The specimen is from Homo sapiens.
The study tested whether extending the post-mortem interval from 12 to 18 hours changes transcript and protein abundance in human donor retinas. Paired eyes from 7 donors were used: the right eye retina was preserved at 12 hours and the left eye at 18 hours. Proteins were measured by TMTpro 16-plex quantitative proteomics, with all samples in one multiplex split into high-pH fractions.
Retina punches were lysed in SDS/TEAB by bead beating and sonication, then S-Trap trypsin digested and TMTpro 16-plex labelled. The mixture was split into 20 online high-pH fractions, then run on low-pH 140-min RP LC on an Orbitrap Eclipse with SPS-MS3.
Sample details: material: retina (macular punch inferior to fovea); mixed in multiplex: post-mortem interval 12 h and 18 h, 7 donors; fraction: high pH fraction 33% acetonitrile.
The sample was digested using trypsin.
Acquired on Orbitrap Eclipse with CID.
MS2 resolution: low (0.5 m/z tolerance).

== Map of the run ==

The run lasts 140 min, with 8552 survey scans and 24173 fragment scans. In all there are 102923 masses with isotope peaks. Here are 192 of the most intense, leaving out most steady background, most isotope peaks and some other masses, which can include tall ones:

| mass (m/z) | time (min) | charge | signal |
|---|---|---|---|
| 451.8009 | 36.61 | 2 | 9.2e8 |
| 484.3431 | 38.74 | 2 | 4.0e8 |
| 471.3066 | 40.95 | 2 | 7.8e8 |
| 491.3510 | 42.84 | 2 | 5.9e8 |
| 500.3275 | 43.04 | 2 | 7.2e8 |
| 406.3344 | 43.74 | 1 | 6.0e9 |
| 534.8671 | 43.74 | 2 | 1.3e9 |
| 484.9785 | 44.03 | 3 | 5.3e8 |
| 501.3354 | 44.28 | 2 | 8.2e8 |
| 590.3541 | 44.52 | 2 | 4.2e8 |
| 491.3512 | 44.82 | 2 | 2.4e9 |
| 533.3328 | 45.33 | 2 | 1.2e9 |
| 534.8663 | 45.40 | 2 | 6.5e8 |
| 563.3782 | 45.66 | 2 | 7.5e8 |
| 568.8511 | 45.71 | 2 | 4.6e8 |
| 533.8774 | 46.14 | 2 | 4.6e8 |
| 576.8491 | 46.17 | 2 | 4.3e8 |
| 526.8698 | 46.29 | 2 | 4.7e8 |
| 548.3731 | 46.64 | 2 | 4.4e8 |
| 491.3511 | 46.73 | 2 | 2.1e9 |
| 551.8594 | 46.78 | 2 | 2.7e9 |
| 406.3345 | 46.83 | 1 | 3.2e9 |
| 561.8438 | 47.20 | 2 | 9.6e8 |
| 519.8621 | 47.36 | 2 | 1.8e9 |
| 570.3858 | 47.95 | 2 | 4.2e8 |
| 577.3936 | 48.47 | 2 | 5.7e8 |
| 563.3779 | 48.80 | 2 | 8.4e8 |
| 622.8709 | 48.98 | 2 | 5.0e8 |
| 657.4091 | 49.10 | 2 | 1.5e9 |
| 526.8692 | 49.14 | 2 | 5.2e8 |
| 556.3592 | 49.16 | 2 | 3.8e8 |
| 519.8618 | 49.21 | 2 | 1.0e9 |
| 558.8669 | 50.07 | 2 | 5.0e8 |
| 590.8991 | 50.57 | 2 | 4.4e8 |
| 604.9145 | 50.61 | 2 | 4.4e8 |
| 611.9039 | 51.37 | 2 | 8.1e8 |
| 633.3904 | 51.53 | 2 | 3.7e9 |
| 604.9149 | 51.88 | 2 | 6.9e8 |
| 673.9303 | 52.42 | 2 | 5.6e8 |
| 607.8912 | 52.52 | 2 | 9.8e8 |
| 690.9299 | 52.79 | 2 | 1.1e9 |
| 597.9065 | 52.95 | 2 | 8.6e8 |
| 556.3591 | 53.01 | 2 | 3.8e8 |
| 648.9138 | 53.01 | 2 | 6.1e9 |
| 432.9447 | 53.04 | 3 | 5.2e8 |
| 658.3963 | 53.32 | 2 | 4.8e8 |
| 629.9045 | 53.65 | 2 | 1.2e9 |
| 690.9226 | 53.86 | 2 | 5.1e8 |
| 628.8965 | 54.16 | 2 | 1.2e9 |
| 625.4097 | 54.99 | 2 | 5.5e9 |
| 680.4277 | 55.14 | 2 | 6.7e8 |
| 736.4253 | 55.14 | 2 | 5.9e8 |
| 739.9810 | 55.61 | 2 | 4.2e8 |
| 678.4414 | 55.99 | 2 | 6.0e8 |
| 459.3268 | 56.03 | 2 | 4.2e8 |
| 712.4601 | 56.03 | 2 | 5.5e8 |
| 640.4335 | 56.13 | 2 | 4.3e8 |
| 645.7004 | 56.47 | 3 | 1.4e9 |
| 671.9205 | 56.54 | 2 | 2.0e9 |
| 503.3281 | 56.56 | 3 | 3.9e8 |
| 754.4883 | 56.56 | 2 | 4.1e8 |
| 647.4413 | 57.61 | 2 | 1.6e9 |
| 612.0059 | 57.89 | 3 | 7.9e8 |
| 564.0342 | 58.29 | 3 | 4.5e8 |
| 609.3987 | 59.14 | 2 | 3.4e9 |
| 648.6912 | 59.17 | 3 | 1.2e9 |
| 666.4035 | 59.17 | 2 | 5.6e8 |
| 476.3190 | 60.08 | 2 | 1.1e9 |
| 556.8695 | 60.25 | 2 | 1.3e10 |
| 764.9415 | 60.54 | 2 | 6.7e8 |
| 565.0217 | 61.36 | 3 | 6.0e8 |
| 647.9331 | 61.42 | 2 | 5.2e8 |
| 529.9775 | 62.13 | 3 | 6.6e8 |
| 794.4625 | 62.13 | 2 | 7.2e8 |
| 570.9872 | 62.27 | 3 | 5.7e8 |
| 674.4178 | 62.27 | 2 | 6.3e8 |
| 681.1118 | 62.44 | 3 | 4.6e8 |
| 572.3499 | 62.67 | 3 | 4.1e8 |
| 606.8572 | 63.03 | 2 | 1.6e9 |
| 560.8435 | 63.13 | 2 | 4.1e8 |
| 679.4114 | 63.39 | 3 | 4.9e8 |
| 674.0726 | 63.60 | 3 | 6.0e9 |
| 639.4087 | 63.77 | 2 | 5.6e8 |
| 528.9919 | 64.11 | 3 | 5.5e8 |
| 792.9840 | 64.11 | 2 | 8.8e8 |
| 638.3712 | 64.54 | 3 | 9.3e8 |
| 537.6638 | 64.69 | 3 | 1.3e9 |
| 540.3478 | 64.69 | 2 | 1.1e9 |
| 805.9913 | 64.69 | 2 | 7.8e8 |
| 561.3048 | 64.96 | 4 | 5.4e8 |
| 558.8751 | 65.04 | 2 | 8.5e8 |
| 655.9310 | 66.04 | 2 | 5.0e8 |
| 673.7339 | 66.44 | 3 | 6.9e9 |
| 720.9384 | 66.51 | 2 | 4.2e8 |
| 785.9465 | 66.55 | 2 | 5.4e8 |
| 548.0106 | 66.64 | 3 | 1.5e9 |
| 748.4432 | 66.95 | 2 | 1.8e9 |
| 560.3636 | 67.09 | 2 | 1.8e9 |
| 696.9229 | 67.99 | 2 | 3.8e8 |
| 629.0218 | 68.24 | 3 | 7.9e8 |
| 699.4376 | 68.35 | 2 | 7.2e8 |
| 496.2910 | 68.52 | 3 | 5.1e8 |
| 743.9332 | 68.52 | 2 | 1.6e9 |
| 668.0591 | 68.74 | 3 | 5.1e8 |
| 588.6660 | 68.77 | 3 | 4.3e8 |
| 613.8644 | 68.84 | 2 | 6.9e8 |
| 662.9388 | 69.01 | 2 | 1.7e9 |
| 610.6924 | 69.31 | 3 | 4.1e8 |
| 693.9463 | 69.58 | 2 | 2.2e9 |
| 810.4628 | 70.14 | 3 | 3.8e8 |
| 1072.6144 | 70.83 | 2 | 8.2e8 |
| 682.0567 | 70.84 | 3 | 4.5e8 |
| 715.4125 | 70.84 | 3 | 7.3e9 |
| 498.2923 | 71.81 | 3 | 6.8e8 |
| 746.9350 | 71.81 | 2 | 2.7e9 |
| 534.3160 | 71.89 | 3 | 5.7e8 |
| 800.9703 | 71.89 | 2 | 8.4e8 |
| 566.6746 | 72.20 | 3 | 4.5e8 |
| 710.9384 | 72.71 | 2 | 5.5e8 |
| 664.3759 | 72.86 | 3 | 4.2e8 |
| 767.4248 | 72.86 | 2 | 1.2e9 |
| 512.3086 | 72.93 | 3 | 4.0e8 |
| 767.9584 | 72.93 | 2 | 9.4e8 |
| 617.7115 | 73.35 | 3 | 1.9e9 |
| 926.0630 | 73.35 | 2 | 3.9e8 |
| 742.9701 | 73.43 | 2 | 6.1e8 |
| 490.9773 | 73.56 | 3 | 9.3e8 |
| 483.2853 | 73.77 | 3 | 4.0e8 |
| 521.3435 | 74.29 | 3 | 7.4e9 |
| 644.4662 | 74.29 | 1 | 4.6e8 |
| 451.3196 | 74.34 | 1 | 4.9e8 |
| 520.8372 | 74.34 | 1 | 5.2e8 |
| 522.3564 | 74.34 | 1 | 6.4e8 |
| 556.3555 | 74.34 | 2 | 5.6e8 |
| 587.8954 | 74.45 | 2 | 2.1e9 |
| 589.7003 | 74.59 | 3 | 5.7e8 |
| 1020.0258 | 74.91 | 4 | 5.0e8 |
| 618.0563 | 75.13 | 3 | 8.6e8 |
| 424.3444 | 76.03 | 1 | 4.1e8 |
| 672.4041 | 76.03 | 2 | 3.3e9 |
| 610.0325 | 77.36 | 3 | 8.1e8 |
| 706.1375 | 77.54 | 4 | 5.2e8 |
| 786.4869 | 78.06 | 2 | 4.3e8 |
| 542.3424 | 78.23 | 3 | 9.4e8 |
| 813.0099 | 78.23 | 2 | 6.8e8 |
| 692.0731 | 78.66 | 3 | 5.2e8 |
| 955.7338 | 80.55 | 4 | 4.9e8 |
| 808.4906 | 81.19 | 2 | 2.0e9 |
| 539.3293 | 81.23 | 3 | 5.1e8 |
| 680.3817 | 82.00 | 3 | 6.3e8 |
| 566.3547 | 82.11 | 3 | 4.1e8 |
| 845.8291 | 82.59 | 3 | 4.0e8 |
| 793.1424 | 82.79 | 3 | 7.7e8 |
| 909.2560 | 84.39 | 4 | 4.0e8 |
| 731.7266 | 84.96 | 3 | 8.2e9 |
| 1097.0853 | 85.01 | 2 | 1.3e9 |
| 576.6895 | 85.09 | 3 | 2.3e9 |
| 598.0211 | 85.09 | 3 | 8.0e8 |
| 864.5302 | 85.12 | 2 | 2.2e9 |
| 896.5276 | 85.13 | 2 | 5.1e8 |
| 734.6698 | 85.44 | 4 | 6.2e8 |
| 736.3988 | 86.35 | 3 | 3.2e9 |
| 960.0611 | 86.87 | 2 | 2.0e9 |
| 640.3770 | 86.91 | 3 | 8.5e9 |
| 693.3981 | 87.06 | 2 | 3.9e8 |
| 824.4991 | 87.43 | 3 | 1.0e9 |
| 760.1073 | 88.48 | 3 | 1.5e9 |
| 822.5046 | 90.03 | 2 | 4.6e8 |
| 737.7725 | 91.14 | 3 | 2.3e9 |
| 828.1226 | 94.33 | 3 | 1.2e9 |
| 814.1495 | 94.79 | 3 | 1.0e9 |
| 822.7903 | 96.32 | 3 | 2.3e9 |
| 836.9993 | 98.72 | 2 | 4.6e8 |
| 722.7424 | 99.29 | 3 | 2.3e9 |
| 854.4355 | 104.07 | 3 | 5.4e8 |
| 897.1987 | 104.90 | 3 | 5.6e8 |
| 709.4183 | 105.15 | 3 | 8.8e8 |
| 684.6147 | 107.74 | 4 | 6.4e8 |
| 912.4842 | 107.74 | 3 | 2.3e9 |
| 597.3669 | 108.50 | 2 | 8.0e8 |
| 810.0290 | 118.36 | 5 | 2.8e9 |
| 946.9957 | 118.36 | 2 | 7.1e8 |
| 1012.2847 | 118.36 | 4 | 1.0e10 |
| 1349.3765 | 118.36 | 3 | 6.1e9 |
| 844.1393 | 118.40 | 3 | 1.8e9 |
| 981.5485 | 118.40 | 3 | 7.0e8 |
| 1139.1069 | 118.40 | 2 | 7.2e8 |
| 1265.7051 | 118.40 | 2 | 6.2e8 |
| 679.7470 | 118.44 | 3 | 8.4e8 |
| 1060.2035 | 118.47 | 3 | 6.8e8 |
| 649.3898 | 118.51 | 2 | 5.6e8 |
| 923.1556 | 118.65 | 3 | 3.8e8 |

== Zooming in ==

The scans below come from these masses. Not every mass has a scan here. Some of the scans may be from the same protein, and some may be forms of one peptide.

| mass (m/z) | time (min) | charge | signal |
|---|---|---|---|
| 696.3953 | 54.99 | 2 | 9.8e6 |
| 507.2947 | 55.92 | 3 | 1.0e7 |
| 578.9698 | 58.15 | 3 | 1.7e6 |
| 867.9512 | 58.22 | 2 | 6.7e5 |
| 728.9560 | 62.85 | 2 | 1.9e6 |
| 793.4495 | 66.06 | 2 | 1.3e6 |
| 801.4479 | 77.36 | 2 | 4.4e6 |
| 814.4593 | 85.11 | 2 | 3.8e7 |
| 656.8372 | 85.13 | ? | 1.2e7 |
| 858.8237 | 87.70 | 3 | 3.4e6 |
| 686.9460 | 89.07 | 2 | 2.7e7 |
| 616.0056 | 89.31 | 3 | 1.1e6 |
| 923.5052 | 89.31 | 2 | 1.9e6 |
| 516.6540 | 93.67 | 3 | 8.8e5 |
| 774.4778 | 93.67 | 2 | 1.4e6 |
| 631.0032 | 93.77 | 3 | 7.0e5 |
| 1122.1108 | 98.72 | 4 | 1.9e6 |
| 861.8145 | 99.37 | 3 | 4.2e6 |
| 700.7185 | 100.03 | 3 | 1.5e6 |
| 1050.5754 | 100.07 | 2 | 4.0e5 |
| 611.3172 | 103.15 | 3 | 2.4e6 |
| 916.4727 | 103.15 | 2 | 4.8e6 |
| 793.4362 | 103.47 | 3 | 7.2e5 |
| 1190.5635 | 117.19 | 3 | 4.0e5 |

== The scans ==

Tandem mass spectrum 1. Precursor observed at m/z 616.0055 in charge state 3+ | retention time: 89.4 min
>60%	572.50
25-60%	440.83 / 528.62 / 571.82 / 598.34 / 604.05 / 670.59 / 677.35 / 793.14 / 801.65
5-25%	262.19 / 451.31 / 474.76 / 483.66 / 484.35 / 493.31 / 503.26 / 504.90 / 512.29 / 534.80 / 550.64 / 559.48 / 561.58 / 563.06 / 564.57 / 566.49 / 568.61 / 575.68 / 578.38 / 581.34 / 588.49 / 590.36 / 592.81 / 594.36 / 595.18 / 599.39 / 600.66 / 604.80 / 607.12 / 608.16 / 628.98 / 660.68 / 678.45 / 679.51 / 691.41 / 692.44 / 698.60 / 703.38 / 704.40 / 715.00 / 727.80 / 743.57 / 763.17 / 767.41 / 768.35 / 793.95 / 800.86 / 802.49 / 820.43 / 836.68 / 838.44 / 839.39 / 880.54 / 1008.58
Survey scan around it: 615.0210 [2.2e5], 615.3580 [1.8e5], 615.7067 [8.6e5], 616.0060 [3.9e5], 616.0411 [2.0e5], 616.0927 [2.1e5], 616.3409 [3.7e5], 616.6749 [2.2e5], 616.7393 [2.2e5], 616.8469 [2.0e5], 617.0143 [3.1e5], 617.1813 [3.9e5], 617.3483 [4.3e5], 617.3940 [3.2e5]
Labelled peaks: 262.19 [y2 +SR], 590.36 [y5 +TQV], 691.41 [y6 +T], 838.44 [y7 +F], 767.41 [b4], 880.54 [b5 +L], 1008.58 [b6 +Q], 504.90 [b6 2+], 578.38 [b7 2+ +F], 628.98 [b8 2+ +T], 743.57 [b10 2+ +TQ], 793.14 [b11 2+ +V], 836.68 [b12 2+ +S], 820.43 [y7-H2O], 670.59 [b9-H2O 2+], 692.44 [y6 13C], 768.35 [b4 13C], 839.39 [y7 13C]
Candidates:
- (+304.21)-FSDLLQFTTQVSR (firm, 99%)

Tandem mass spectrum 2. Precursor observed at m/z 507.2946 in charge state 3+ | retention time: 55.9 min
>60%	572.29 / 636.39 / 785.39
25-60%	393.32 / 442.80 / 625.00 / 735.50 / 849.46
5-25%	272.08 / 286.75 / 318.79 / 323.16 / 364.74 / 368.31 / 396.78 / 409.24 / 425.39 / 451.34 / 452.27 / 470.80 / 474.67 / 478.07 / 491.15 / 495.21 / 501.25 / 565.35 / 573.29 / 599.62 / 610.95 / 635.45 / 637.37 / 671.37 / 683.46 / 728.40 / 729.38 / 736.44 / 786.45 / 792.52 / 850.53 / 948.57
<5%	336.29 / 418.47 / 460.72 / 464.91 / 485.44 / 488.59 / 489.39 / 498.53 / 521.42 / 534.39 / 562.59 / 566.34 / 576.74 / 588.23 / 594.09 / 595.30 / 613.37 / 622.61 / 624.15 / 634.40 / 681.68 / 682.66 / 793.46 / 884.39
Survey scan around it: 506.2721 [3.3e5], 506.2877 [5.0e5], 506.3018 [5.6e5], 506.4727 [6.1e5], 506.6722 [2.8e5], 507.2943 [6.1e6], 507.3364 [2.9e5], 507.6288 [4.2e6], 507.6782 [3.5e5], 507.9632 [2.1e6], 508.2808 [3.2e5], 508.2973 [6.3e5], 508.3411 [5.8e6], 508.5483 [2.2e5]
Labelled peaks: 272.08 [y2 +PR], 409.24 [y3 +H], 572.29 [y4 +Y], 286.75 [y4 2+], 671.37 [y5 +V], 336.29 [y5 2+], 728.40 [y6 +G], 364.74 [y6 2+], 785.39 [y7 +G], 393.32 [y7 2+], 884.39 [y8 +V], 442.80 [y8 2+], 452.27 [b1 +(+304.21)-F], 565.35 [b2 +L], 636.39 [b3 +A], 735.50 [b4 +V], 368.31 [b4 2+], 792.52 [b5 +G], 396.78 [b5 2+], 849.46 [b6 +G], 425.39 [b6 2+], 948.57 [b7 +V], 474.67 [b7 2+], 625.00 [b9 2+ +YH], 566.34 [b2 13C], 573.29 [y4 13C], 637.37 [b3 13C], 729.38 [y6 13C], 736.44 [b4 13C], 786.45 [y7 13C], 793.46 [b5 13C], 850.53 [b6 13C]
Candidates:
- (+304.21)-FLAVGGVYHPR (firm, 99%)

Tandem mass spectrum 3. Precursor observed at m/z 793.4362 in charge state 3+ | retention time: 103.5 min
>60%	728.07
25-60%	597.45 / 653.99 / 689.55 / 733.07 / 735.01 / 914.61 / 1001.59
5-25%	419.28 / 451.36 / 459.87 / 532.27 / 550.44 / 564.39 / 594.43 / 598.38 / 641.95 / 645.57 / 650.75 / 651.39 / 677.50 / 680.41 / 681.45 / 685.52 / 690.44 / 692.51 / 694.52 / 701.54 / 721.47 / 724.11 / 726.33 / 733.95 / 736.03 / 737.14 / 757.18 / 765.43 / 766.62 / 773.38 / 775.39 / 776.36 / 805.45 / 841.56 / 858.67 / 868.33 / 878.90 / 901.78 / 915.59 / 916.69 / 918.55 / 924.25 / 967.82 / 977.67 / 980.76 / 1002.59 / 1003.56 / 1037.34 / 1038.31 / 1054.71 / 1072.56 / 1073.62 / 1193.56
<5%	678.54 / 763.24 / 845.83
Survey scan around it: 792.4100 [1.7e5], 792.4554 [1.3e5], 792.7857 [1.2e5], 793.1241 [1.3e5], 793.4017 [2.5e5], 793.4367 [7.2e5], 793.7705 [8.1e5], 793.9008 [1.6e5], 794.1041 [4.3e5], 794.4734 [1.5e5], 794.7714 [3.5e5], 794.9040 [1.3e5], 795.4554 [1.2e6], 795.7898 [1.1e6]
Labelled peaks: 419.28 [y3 +IMR], 532.27 [y4 +L], 645.57 [y5 +L], 914.61 [y8 +PTA], 1001.59 [y9 +S], 1072.56 [y10 +A], 650.75 [y12 2+ +DL], 677.50 [b3 +(+304.21)-IC(+57.02)V], 805.45 [b4 +Q], 918.55 [b5 +L], 1193.56 [b7 +C(+57.02)D], 653.99 [b8 2+ +L], 689.55 [b9 2+ +A], 733.07 [b10 2+ +S], 924.25 [b14 2+], 980.76 [b15 2+ +L], 1037.34 [b16 2+ +I], 641.95 [y12-H2O 2+], 680.41 [b9-H2O 2+], 858.67 [b13-H2O 2+], 550.44 [a2], 915.59 [y8 13C], 1002.59 [y9 13C], 1073.62 [y10 13C]
Candidates:
- (+304.21)-IC(+57.02)VQLC(+57.02)DLASPTALLIMR (firm, 99%)

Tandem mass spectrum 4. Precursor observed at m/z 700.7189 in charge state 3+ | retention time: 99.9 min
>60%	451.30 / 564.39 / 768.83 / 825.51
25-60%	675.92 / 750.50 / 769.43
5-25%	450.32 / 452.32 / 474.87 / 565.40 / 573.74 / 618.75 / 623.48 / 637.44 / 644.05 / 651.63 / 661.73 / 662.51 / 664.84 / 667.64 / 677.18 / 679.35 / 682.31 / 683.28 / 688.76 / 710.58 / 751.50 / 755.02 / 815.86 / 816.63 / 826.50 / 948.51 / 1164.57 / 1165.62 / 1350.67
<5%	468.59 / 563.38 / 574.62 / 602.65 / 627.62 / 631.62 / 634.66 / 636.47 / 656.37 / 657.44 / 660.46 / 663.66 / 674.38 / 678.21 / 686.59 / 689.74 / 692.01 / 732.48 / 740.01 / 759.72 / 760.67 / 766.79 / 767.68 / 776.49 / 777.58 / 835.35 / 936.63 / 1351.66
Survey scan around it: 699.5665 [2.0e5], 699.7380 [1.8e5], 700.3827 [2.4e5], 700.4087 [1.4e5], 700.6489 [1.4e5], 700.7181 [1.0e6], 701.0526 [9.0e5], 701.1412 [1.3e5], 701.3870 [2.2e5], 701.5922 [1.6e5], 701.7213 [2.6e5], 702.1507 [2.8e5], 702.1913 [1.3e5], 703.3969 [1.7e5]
Labelled peaks: 451.30 [y1 +K(+304.21)], 564.39 [y2 +L], 750.50 [y3 +W], 936.63 [y4 +W], 835.35 [b4], 948.51 [b5 +L], 474.87 [b5 2+], 1164.57 [b7 +SE], 1350.67 [b8 +W], 675.92 [b8 2+], 768.83 [b9 2+ +W], 825.51 [b10 2+ +L], 732.48 [y3-H2O], 573.74 [b7-H2O 2+], 452.32 [y1 13C], 565.40 [y2 13C], 751.50 [y3 13C], 1165.62 [b7 13C], 1351.66 [b8 13C]
Candidates:
- (+304.21)-TENWLSEWWLK(+304.21) (firm, 99%)

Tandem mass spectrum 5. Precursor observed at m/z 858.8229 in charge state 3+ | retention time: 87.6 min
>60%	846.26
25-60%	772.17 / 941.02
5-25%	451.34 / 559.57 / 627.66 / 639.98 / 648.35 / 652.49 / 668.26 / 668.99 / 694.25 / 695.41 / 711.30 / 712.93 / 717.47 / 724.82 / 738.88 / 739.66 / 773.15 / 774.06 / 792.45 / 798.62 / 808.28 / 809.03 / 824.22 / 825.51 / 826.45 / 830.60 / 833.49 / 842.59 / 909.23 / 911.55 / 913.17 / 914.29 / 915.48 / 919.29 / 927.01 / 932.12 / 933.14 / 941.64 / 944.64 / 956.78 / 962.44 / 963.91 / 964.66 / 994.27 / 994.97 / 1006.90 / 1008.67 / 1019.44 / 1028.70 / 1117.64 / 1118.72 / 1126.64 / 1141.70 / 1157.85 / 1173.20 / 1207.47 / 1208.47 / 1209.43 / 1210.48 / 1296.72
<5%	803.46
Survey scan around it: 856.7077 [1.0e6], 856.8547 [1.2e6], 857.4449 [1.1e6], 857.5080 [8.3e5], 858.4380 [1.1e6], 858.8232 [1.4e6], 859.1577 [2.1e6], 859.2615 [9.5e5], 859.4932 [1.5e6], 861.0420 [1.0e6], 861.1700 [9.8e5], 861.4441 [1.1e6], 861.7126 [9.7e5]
Labelled peaks: 694.25 [y5], 1126.64 [y6 +K(+304.21)], 1296.72 [y8 +GL], 717.47 [y9 2+ +H], 774.06 [y10 2+ +L], 830.60 [y11 2+ +L], 648.35 [b3 +(+304.21)-DVE], 915.48 [b6 +PGI], 1141.70 [b8 +LL], 668.26 [b10 2+ +HG], 724.82 [b11 2+ +L], 941.02 [b12 2+ +K(+304.21)], 798.62 [b16 3+], 932.12 [b12-H2O 2+], 639.98 [b9 2+ or y8-H2O 2+], 1028.70 [y15 2+ or b7], 695.41 [y5 13C]
Candidates:
- (+304.21)-DVEPGILLHGLK(+304.21)PWTQY (firm, 99%)

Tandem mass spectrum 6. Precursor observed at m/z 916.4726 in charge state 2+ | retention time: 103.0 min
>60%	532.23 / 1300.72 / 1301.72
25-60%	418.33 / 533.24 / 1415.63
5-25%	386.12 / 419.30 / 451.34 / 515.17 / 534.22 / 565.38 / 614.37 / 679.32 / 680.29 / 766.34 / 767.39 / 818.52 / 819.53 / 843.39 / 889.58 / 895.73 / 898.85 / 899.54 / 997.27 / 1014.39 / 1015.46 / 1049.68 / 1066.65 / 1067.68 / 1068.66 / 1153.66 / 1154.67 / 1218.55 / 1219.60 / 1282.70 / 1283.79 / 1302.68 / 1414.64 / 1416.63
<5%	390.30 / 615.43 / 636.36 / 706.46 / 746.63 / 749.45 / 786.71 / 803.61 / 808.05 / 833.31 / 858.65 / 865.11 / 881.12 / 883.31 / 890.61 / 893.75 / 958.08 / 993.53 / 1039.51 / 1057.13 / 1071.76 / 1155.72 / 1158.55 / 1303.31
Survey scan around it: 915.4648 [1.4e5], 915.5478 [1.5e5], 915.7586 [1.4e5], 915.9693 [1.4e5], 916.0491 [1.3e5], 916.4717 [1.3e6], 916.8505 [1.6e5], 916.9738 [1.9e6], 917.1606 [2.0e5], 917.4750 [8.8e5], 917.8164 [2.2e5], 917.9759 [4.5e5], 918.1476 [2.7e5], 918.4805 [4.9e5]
Labelled peaks: 532.23 [y4], 679.32 [y5 +F], 766.34 [y6 +S], 1014.39 [y8 +TF], 1218.55 [y10 +GF], 1414.64 [y12 +PV], 418.33 [b1 +(+304.21)-L], 614.37 [b3 +PV], 818.52 [b5 +GF], 1066.65 [b7 +TF], 1153.66 [b8 +S], 1300.72 [b9 +F], 515.17 [y4-NH3], 1282.70 [b9-H2O], 390.30 [a1], 419.30 [b1 13C], 533.24 [y4 13C], 615.43 [b3 13C], 680.29 [y5 13C], 767.39 [y6 13C], 1015.46 [y8 13C], 1067.68 [b7 13C]
Candidates:
- (+304.21)-LPVGFTFSFPC(+57.02)QQ (firm, 99%)

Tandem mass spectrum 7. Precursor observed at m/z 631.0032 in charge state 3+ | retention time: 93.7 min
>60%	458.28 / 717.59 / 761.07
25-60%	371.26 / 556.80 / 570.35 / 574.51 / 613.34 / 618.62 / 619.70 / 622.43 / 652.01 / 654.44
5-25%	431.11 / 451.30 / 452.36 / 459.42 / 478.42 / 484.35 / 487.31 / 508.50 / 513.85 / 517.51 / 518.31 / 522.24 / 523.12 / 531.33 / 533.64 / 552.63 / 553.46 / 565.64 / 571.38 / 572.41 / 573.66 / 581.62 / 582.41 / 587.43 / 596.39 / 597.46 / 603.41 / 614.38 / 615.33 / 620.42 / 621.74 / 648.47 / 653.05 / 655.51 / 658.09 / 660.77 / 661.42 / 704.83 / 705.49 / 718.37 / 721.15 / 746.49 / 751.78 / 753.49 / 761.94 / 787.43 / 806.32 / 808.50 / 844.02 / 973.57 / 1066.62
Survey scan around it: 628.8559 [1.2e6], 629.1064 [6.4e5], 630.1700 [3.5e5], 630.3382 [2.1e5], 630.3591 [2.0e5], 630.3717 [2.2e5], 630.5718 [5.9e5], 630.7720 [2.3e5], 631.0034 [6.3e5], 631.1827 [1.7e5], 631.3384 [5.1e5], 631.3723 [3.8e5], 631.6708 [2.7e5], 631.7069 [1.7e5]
Labelled peaks: 371.26 [y3 +PVR], 458.28 [y4 +S], 787.43 [y7 +SEL], 533.64 [y9 2+ +FM], 620.42 [y11 2+ +SS], 973.57 [b6], 596.39 [b8 2+ +MS], 717.59 [b10 2+ +EL], 761.07 [b11 2+ +S], 808.50 [b5-H2O], 652.01 [b9-H2O 2+], 751.78 [b11-H2O 2+], 660.77 [b9 2+ or y12-H2O 2+], 459.42 [y4 13C]
Candidates:
- (+304.21)-TFVSSFMSELSPVR (firm, 99%)

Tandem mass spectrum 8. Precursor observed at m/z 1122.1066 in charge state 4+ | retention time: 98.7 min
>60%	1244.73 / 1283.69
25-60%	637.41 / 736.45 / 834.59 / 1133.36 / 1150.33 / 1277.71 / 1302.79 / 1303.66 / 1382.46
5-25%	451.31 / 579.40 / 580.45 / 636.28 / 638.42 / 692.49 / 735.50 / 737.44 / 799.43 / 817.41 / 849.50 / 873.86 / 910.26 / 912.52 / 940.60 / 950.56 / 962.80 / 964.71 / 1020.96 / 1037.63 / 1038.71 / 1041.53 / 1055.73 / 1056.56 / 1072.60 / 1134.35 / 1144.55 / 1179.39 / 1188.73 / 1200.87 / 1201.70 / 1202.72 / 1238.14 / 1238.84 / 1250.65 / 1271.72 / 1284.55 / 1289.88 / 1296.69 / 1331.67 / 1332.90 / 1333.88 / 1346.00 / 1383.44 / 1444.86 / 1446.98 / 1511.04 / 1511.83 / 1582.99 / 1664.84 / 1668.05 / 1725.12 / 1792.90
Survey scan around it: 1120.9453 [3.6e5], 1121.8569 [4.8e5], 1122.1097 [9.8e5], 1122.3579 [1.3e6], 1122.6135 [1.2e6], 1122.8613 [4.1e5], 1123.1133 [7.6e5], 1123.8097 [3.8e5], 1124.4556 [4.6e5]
Labelled peaks: 451.31 [y1 +K(+304.21)], 580.45 [y2 +E], 637.41 [y3 +G], 736.45 [y4 +V], 849.50 [y5 +L], 950.56 [y6 +T], 1037.63 [y7 +S], 1188.73 [y20 2+], 1283.69 [y35 3+], 636.28 [b3 +(+304.21)-FLA], 735.50 [b4 +V], 834.59 [b5 +V], 962.80 [b16 2+], 1133.36 [b19 2+ +GQR], 1238.84 [b21 2+ +PN], 1382.46 [b24 2+ +TSV], 1446.98 [b25 2+ +E], 1511.04 [b26 2+ +Q], 1582.99 [b28 2+ +GS], 1668.05 [b30 2+ +GL], 1302.79 [y10-H2O], 638.42 [y3 13C], 737.44 [y4 13C], 1038.71 [y7 13C], 1303.66 [y10-H2O 13C]
Candidates:
- (+304.21)-FLAVVPSLTDSSESVSGQRPNTSVEQGSGLLSTLVGEK(+304.21) at M+1 (good, 90%)

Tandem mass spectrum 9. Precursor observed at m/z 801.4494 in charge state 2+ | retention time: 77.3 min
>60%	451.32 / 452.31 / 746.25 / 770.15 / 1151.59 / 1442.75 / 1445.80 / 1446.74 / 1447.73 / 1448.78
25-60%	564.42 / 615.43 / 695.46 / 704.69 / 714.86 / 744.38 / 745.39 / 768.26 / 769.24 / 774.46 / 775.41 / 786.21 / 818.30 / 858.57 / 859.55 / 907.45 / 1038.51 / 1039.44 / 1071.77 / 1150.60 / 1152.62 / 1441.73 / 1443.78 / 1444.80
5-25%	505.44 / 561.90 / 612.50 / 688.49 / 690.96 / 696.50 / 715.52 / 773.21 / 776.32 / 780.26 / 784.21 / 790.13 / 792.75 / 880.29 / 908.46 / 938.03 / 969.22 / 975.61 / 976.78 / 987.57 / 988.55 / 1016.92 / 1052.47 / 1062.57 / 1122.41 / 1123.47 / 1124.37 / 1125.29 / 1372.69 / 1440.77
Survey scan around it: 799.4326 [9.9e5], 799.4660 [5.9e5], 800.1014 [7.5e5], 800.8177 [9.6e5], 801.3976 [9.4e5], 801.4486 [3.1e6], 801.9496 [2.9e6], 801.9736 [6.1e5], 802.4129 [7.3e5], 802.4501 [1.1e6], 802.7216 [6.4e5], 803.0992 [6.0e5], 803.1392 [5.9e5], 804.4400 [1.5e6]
Labelled peaks: 451.32 [y1 +K(+304.21)], 564.42 [y2 +L], 695.46 [y3 +M], 858.57 [y4 +Y], 987.57 [y5 +E], 1150.60 [y6 +Y], 615.43 [b2 +(+304.21)-FY], 744.38 [b3 +E], 907.45 [b4 +Y], 1038.51 [b5 +M], 1151.59 [b6 +L], 792.75 [precursor-H2O 2+], 696.50 [y3 13C], 745.39 [b3 13C], 859.55 [y4 13C], 908.46 [b4 13C], 1152.62 [b6 13C]
Candidates:
- (+304.21)-FYEYMLK(+304.21) (firm, 99%)

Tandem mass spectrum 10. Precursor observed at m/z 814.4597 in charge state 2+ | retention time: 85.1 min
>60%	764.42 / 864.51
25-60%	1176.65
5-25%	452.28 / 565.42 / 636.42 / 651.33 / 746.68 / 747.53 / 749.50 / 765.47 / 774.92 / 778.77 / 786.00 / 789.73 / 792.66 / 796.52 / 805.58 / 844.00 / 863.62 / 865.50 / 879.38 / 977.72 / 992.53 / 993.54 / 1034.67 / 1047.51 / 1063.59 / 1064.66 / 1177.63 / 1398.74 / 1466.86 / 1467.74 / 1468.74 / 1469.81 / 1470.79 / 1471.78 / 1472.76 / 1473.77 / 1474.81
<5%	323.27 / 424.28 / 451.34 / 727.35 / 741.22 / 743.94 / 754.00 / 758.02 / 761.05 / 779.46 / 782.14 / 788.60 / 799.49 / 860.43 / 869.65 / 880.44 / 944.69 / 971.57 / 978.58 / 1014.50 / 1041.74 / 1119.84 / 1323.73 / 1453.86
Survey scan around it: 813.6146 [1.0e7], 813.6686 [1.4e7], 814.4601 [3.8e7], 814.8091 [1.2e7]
Labelled peaks: 651.33 [y6], 764.42 [y7 +L], 879.38 [y8 +D], 992.53 [y9 +L], 1063.59 [y10 +A], 1176.65 [y11 +L], 452.28 [b1 +(+304.21)-F], 565.42 [b2 +L], 636.42 [b3 +A], 749.50 [b4 +L], 864.51 [b5 +D], 977.72 [b6 +L], 1034.67 [b7 +G], 1453.86 [b11], 424.28 [a1], 805.58 [precursor-H2O 2+], 765.47 [y7 13C], 865.50 [b5 13C], 880.44 [y8 13C], 978.58 [b6 13C], 993.54 [y9 13C], 1064.66 [y10 13C], 1177.63 [y11 13C]
Candidates:
- (+304.21)-FLALDLGGTNFR (firm, 99%)

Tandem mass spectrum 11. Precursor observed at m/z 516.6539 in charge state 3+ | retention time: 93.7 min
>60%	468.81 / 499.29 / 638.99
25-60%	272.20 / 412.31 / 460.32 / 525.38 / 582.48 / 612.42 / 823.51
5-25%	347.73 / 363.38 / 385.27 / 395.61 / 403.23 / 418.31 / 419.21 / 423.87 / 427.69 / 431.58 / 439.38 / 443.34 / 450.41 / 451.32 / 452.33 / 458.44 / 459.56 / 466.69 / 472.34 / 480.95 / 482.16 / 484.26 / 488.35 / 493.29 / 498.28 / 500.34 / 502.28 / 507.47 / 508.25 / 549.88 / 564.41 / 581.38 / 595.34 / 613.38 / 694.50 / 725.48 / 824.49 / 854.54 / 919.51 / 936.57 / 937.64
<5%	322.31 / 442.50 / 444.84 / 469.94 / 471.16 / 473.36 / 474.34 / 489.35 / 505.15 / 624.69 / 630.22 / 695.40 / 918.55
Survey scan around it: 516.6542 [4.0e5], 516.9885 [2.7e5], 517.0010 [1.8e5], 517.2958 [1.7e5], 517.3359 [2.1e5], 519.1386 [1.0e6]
Labelled peaks: 272.20 [y2 +PR], 385.27 [y3 +L], 499.29 [y4 +N], 612.42 [y5 +L], 725.48 [y6 +L], 363.38 [y6 2+], 854.54 [y7 +E], 427.69 [y7 2+], 484.26 [y8 2+ +I], 418.31 [b1 +(+304.21)-L], 581.38 [b2 +Y], 694.50 [b3 +I], 823.51 [b4 +E], 412.31 [b4 2+], 936.57 [b5 +L], 468.81 [b5 2+], 525.38 [b6 2+ +L], 582.48 [b7 2+ +N], 638.99 [b8 2+ +L], 595.34 [y5-NH3], 918.55 [b5-H2O], 500.34 [y4 13C], 613.38 [y5 13C], 695.40 [b3 13C], 824.49 [b4 13C], 937.64 [b5 13C]
Candidates:
- (+304.21)-LYIELLNLPR (firm, 99%)

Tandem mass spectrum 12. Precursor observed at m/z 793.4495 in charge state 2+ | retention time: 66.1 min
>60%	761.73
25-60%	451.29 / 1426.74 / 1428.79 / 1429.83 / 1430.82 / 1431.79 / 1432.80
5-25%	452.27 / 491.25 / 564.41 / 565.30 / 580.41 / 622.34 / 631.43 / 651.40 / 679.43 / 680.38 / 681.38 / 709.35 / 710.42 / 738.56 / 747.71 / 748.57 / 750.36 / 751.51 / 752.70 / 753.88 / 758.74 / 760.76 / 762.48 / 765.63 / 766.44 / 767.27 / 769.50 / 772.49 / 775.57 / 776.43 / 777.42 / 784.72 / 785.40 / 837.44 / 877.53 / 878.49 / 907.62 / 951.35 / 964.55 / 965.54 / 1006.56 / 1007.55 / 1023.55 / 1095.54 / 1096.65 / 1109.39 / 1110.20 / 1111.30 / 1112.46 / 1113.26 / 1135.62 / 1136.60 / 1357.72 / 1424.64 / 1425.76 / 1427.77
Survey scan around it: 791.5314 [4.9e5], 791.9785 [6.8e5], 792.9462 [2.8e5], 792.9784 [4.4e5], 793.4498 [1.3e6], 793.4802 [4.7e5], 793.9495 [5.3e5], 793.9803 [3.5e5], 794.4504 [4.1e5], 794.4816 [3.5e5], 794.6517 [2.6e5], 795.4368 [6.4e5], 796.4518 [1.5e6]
Labelled peaks: 451.29 [y1 +K(+304.21)], 564.41 [y2 +L], 651.40 [y3 +S], 877.53 [y5 +PE], 964.55 [y6 +S], 1095.54 [y7 +M], 491.25 [b1 +(+304.21)-W], 622.34 [b2 +M], 709.35 [b3 +S], 1135.62 [b7], 762.48 [y4-H2O], 784.72 [precursor-H2O 2+], 452.27 [y1 13C], 710.42 [b3 13C], 1096.65 [y7 13C]
Candidates:
- (+304.21)-WMSPESLK(+304.21) (fair, 80%)
- none of these (speculative, 20%)

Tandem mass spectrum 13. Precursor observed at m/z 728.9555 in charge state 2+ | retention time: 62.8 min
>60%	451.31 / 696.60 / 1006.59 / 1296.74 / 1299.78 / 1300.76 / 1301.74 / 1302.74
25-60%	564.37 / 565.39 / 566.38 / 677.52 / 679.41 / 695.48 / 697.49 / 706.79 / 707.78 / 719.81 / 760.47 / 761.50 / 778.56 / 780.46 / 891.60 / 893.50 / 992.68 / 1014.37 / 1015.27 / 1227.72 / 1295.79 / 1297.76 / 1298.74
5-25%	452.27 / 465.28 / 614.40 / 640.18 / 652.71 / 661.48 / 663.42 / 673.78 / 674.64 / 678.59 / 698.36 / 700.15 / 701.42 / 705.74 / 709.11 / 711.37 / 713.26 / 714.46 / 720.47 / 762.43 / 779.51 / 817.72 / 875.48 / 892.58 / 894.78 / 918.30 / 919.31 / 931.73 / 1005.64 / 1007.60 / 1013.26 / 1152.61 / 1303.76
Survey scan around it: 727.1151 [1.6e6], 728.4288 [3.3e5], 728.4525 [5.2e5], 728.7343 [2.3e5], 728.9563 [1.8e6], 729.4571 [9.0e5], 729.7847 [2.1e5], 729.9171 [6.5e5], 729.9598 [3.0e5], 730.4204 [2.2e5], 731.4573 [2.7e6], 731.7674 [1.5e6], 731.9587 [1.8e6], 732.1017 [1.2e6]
Labelled peaks: 451.31 [y1 +K(+304.21)], 564.37 [y2 +L], 677.52 [y3 +L], 778.56 [y4 +T], 891.60 [y5 +L], 992.68 [y6 +T], 465.28 [b1 +(+304.21)-C(+57.02)], 679.41 [b3 +TL], 780.46 [b4 +T], 893.50 [b5 +L], 1006.59 [b6 +L], 875.48 [b5-H2O], 719.81 [precursor-H2O 2+], 452.27 [y1 13C], 678.59 [y3 13C], 779.51 [y4 13C], 892.58 [y5 13C], 1007.60 [b6 13C]
Candidates:
- (+304.21)-C(+57.02)TLTLLK(+304.21) (firm, 99%)

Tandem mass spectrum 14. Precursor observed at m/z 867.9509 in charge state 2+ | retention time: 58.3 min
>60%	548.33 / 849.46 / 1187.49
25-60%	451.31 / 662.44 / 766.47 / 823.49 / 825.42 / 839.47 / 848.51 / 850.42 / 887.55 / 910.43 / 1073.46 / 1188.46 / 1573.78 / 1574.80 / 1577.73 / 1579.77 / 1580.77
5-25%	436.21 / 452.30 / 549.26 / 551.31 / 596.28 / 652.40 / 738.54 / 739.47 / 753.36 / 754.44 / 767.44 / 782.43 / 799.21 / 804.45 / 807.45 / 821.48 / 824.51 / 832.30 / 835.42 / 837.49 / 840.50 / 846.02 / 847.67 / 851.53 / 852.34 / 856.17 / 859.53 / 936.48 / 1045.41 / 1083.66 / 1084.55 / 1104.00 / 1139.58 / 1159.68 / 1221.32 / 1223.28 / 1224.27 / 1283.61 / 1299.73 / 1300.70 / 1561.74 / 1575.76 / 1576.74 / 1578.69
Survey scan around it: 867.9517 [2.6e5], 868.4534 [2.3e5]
Labelled peaks: 451.31 [y1 +K(+304.21)], 548.33 [y2 +P], 662.44 [y3 +N], 825.42 [y4 +Y], 1139.58 [y6 +WQ], 1299.73 [y7 +C(+57.02)], 436.21 [b1 +(+304.21)-M], 596.28 [b2 +C(+57.02)], 782.43 [b3 +W], 910.43 [b4 +Q], 1073.46 [b5 +Y], 1187.49 [b6 +N], 807.45 [y4-H2O], 936.48 [y5-NH3], 754.44 [a3], 452.30 [y1 13C], 549.26 [y2 13C], 1188.46 [b6 13C], 1300.70 [y7 13C]
Candidates:
- (+304.21)-MC(+57.02)WQYNPK(+304.21) (firm, 99%)

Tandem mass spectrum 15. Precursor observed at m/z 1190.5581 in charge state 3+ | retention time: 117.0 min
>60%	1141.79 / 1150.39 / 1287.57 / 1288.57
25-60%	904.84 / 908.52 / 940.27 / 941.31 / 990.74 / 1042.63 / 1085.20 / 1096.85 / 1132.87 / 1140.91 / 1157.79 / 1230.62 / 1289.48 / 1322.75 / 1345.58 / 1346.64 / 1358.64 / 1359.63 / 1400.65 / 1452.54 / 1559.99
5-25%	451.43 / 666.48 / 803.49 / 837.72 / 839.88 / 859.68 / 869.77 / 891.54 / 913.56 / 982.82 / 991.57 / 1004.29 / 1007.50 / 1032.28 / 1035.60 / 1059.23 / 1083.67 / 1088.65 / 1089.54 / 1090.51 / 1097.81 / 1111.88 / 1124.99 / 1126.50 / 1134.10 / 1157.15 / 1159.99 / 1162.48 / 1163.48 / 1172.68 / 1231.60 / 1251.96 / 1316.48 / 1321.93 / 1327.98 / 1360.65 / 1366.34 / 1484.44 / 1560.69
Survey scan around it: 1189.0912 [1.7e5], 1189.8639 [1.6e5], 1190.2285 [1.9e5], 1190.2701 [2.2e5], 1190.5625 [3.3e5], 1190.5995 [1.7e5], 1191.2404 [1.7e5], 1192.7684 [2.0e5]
Labelled peaks: -
Candidates: no peptide assigned

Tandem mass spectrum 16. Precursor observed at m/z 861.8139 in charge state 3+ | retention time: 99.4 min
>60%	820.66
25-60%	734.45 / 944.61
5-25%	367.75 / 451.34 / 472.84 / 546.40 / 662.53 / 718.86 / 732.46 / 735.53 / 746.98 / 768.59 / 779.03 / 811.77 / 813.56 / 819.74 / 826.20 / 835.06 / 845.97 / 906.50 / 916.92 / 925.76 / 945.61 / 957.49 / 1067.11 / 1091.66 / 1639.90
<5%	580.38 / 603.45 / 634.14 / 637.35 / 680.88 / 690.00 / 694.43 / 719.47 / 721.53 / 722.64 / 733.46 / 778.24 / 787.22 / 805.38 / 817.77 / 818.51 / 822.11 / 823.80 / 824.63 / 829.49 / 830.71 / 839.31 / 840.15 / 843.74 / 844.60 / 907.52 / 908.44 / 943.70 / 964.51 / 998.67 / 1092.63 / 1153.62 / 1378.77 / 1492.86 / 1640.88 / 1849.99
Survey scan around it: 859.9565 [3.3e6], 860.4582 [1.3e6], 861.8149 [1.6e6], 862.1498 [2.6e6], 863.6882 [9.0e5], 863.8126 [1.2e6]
Labelled peaks: 451.34 [y1 +K(+304.21)], 580.38 [y2 +E], 637.35 [y3 +G], 734.45 [y4 +P], 367.75 [y4 2+], 944.61 [y6 +PL], 472.84 [y6 2+], 1091.66 [y7 +F], 546.40 [y7 2+], 603.45 [y8 2+ +N], 732.46 [b4], 906.50 [b6 +SS], 1378.77 [b10], 690.00 [b10 2+], 1492.86 [b11 +N], 746.98 [b11 2+], 1639.90 [b12 +F], 820.66 [b12 2+], 1849.99 [b14 +PL], 925.76 [b14 2+], 1067.11 [b17 2+ +PGE], 829.49 [y5-H2O], 680.88 [b10-H2O 2+], 735.53 [y4 13C], 907.52 [b6 13C], 945.61 [y6 13C], 1092.63 [y7 13C], 1640.88 [b12 13C]
Candidates:
- (+304.21)-SLNLSSPFDLNFPLPGEK(+304.21) (firm, 99%)

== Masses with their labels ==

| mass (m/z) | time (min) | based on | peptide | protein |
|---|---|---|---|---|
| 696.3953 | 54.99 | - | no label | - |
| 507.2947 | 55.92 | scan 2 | (+304.21)-FLAVGGVYHPR | MGST3 |
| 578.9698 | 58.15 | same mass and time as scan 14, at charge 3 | (+304.21)-MC(+57.02)WQYNPK(+304.21) | IGF1R |
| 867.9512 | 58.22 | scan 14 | (+304.21)-MC(+57.02)WQYNPK(+304.21) | IGF1R |
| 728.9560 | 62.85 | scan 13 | (+304.21)-C(+57.02)TLTLLK(+304.21) | VIRMA |
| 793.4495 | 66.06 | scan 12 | (+304.21)-WMSPESLK(+304.21) (uncertain) | IGF1R, if the peptide is right |
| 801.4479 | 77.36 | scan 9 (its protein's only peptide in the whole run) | (+304.21)-FYEYMLK(+304.21) | SLC9A6 (rests on one peptide) |
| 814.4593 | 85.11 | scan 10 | (+304.21)-FLALDLGGTNFR | HK1 (or a close relative) |
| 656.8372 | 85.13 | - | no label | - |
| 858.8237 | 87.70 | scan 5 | (+304.21)-DVEPGILLHGLK(+304.21)PWTQY | IGF1R |
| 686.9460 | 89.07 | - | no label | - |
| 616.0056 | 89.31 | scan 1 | (+304.21)-FSDLLQFTTQVSR | WDFY3 |
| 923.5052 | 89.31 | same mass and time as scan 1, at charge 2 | (+304.21)-FSDLLQFTTQVSR | WDFY3 |
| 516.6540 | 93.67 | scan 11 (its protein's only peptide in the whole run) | (+304.21)-LYIELLNLPR | LIG4 (rests on one peptide) |
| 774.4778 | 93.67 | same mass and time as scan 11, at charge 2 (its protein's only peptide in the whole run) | (+304.21)-LYIELLNLPR | LIG4 (rests on one peptide) |
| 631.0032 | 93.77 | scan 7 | (+304.21)-TFVSSFMSELSPVR | MCMBP (or a close relative) |
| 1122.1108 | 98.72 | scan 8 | (+304.21)-FLAVVPSLTDSSESVSGQRPNTSVEQGSGLLSTLVGEK(+304.21) at M+1 | WDFY3 |
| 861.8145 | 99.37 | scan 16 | (+304.21)-SLNLSSPFDLNFPLPGEK(+304.21) | MCMBP (or a close relative) |
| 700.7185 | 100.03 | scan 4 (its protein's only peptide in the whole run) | (+304.21)-TENWLSEWWLK(+304.21) | CRAT (rests on one peptide) |
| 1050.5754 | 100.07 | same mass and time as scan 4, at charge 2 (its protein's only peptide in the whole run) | (+304.21)-TENWLSEWWLK(+304.21) | CRAT (rests on one peptide) |
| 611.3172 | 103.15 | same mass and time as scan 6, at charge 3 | (+304.21)-LPVGFTFSFPC(+57.02)QQ | HK1 |
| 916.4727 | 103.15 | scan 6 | (+304.21)-LPVGFTFSFPC(+57.02)QQ | HK1 |
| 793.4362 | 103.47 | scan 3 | (+304.21)-IC(+57.02)VQLC(+57.02)DLASPTALLIMR | VIRMA |
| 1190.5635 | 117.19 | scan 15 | no label | - |

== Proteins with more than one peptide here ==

- Scans 1 and 8: 2 peptides of WD repeat and FYVE domain-containing protein 3 (WDFY3, Q8IZQ1). These scans cover residues 74-86 and 2655-2692 of its 3526 residues.
- Scans 3 and 13: 2 peptides of Protein virilizer homolog (VIRMA, Q69YN4). These scans cover residues 1008-1014 and 1180-1197 of its 1812 residues.
- Scans 5 and 14: 2 peptides of Insulin-like growth factor 1 receptor (IGF1R, P08069). These scans cover residues 561-577 and 1247-1254 of its 1367 residues. Scan 12 may belong here too.
- Scans 6 and 10: 2 peptides of Hexokinase-1 (HK1, P19367). These scans cover residues 148-160 and 528-539 of its 917 residues. 1 of the peptides could also come from a close relative.
- Scans 7 and 16: 2 peptides of Isoform 2 of Mini-chromosome maintenance complex-binding protein (MCMBP, Q9BTE3-2). These scans cover residues 218-235 and 333-346 of its 640 residues. Each could also come from a close relative.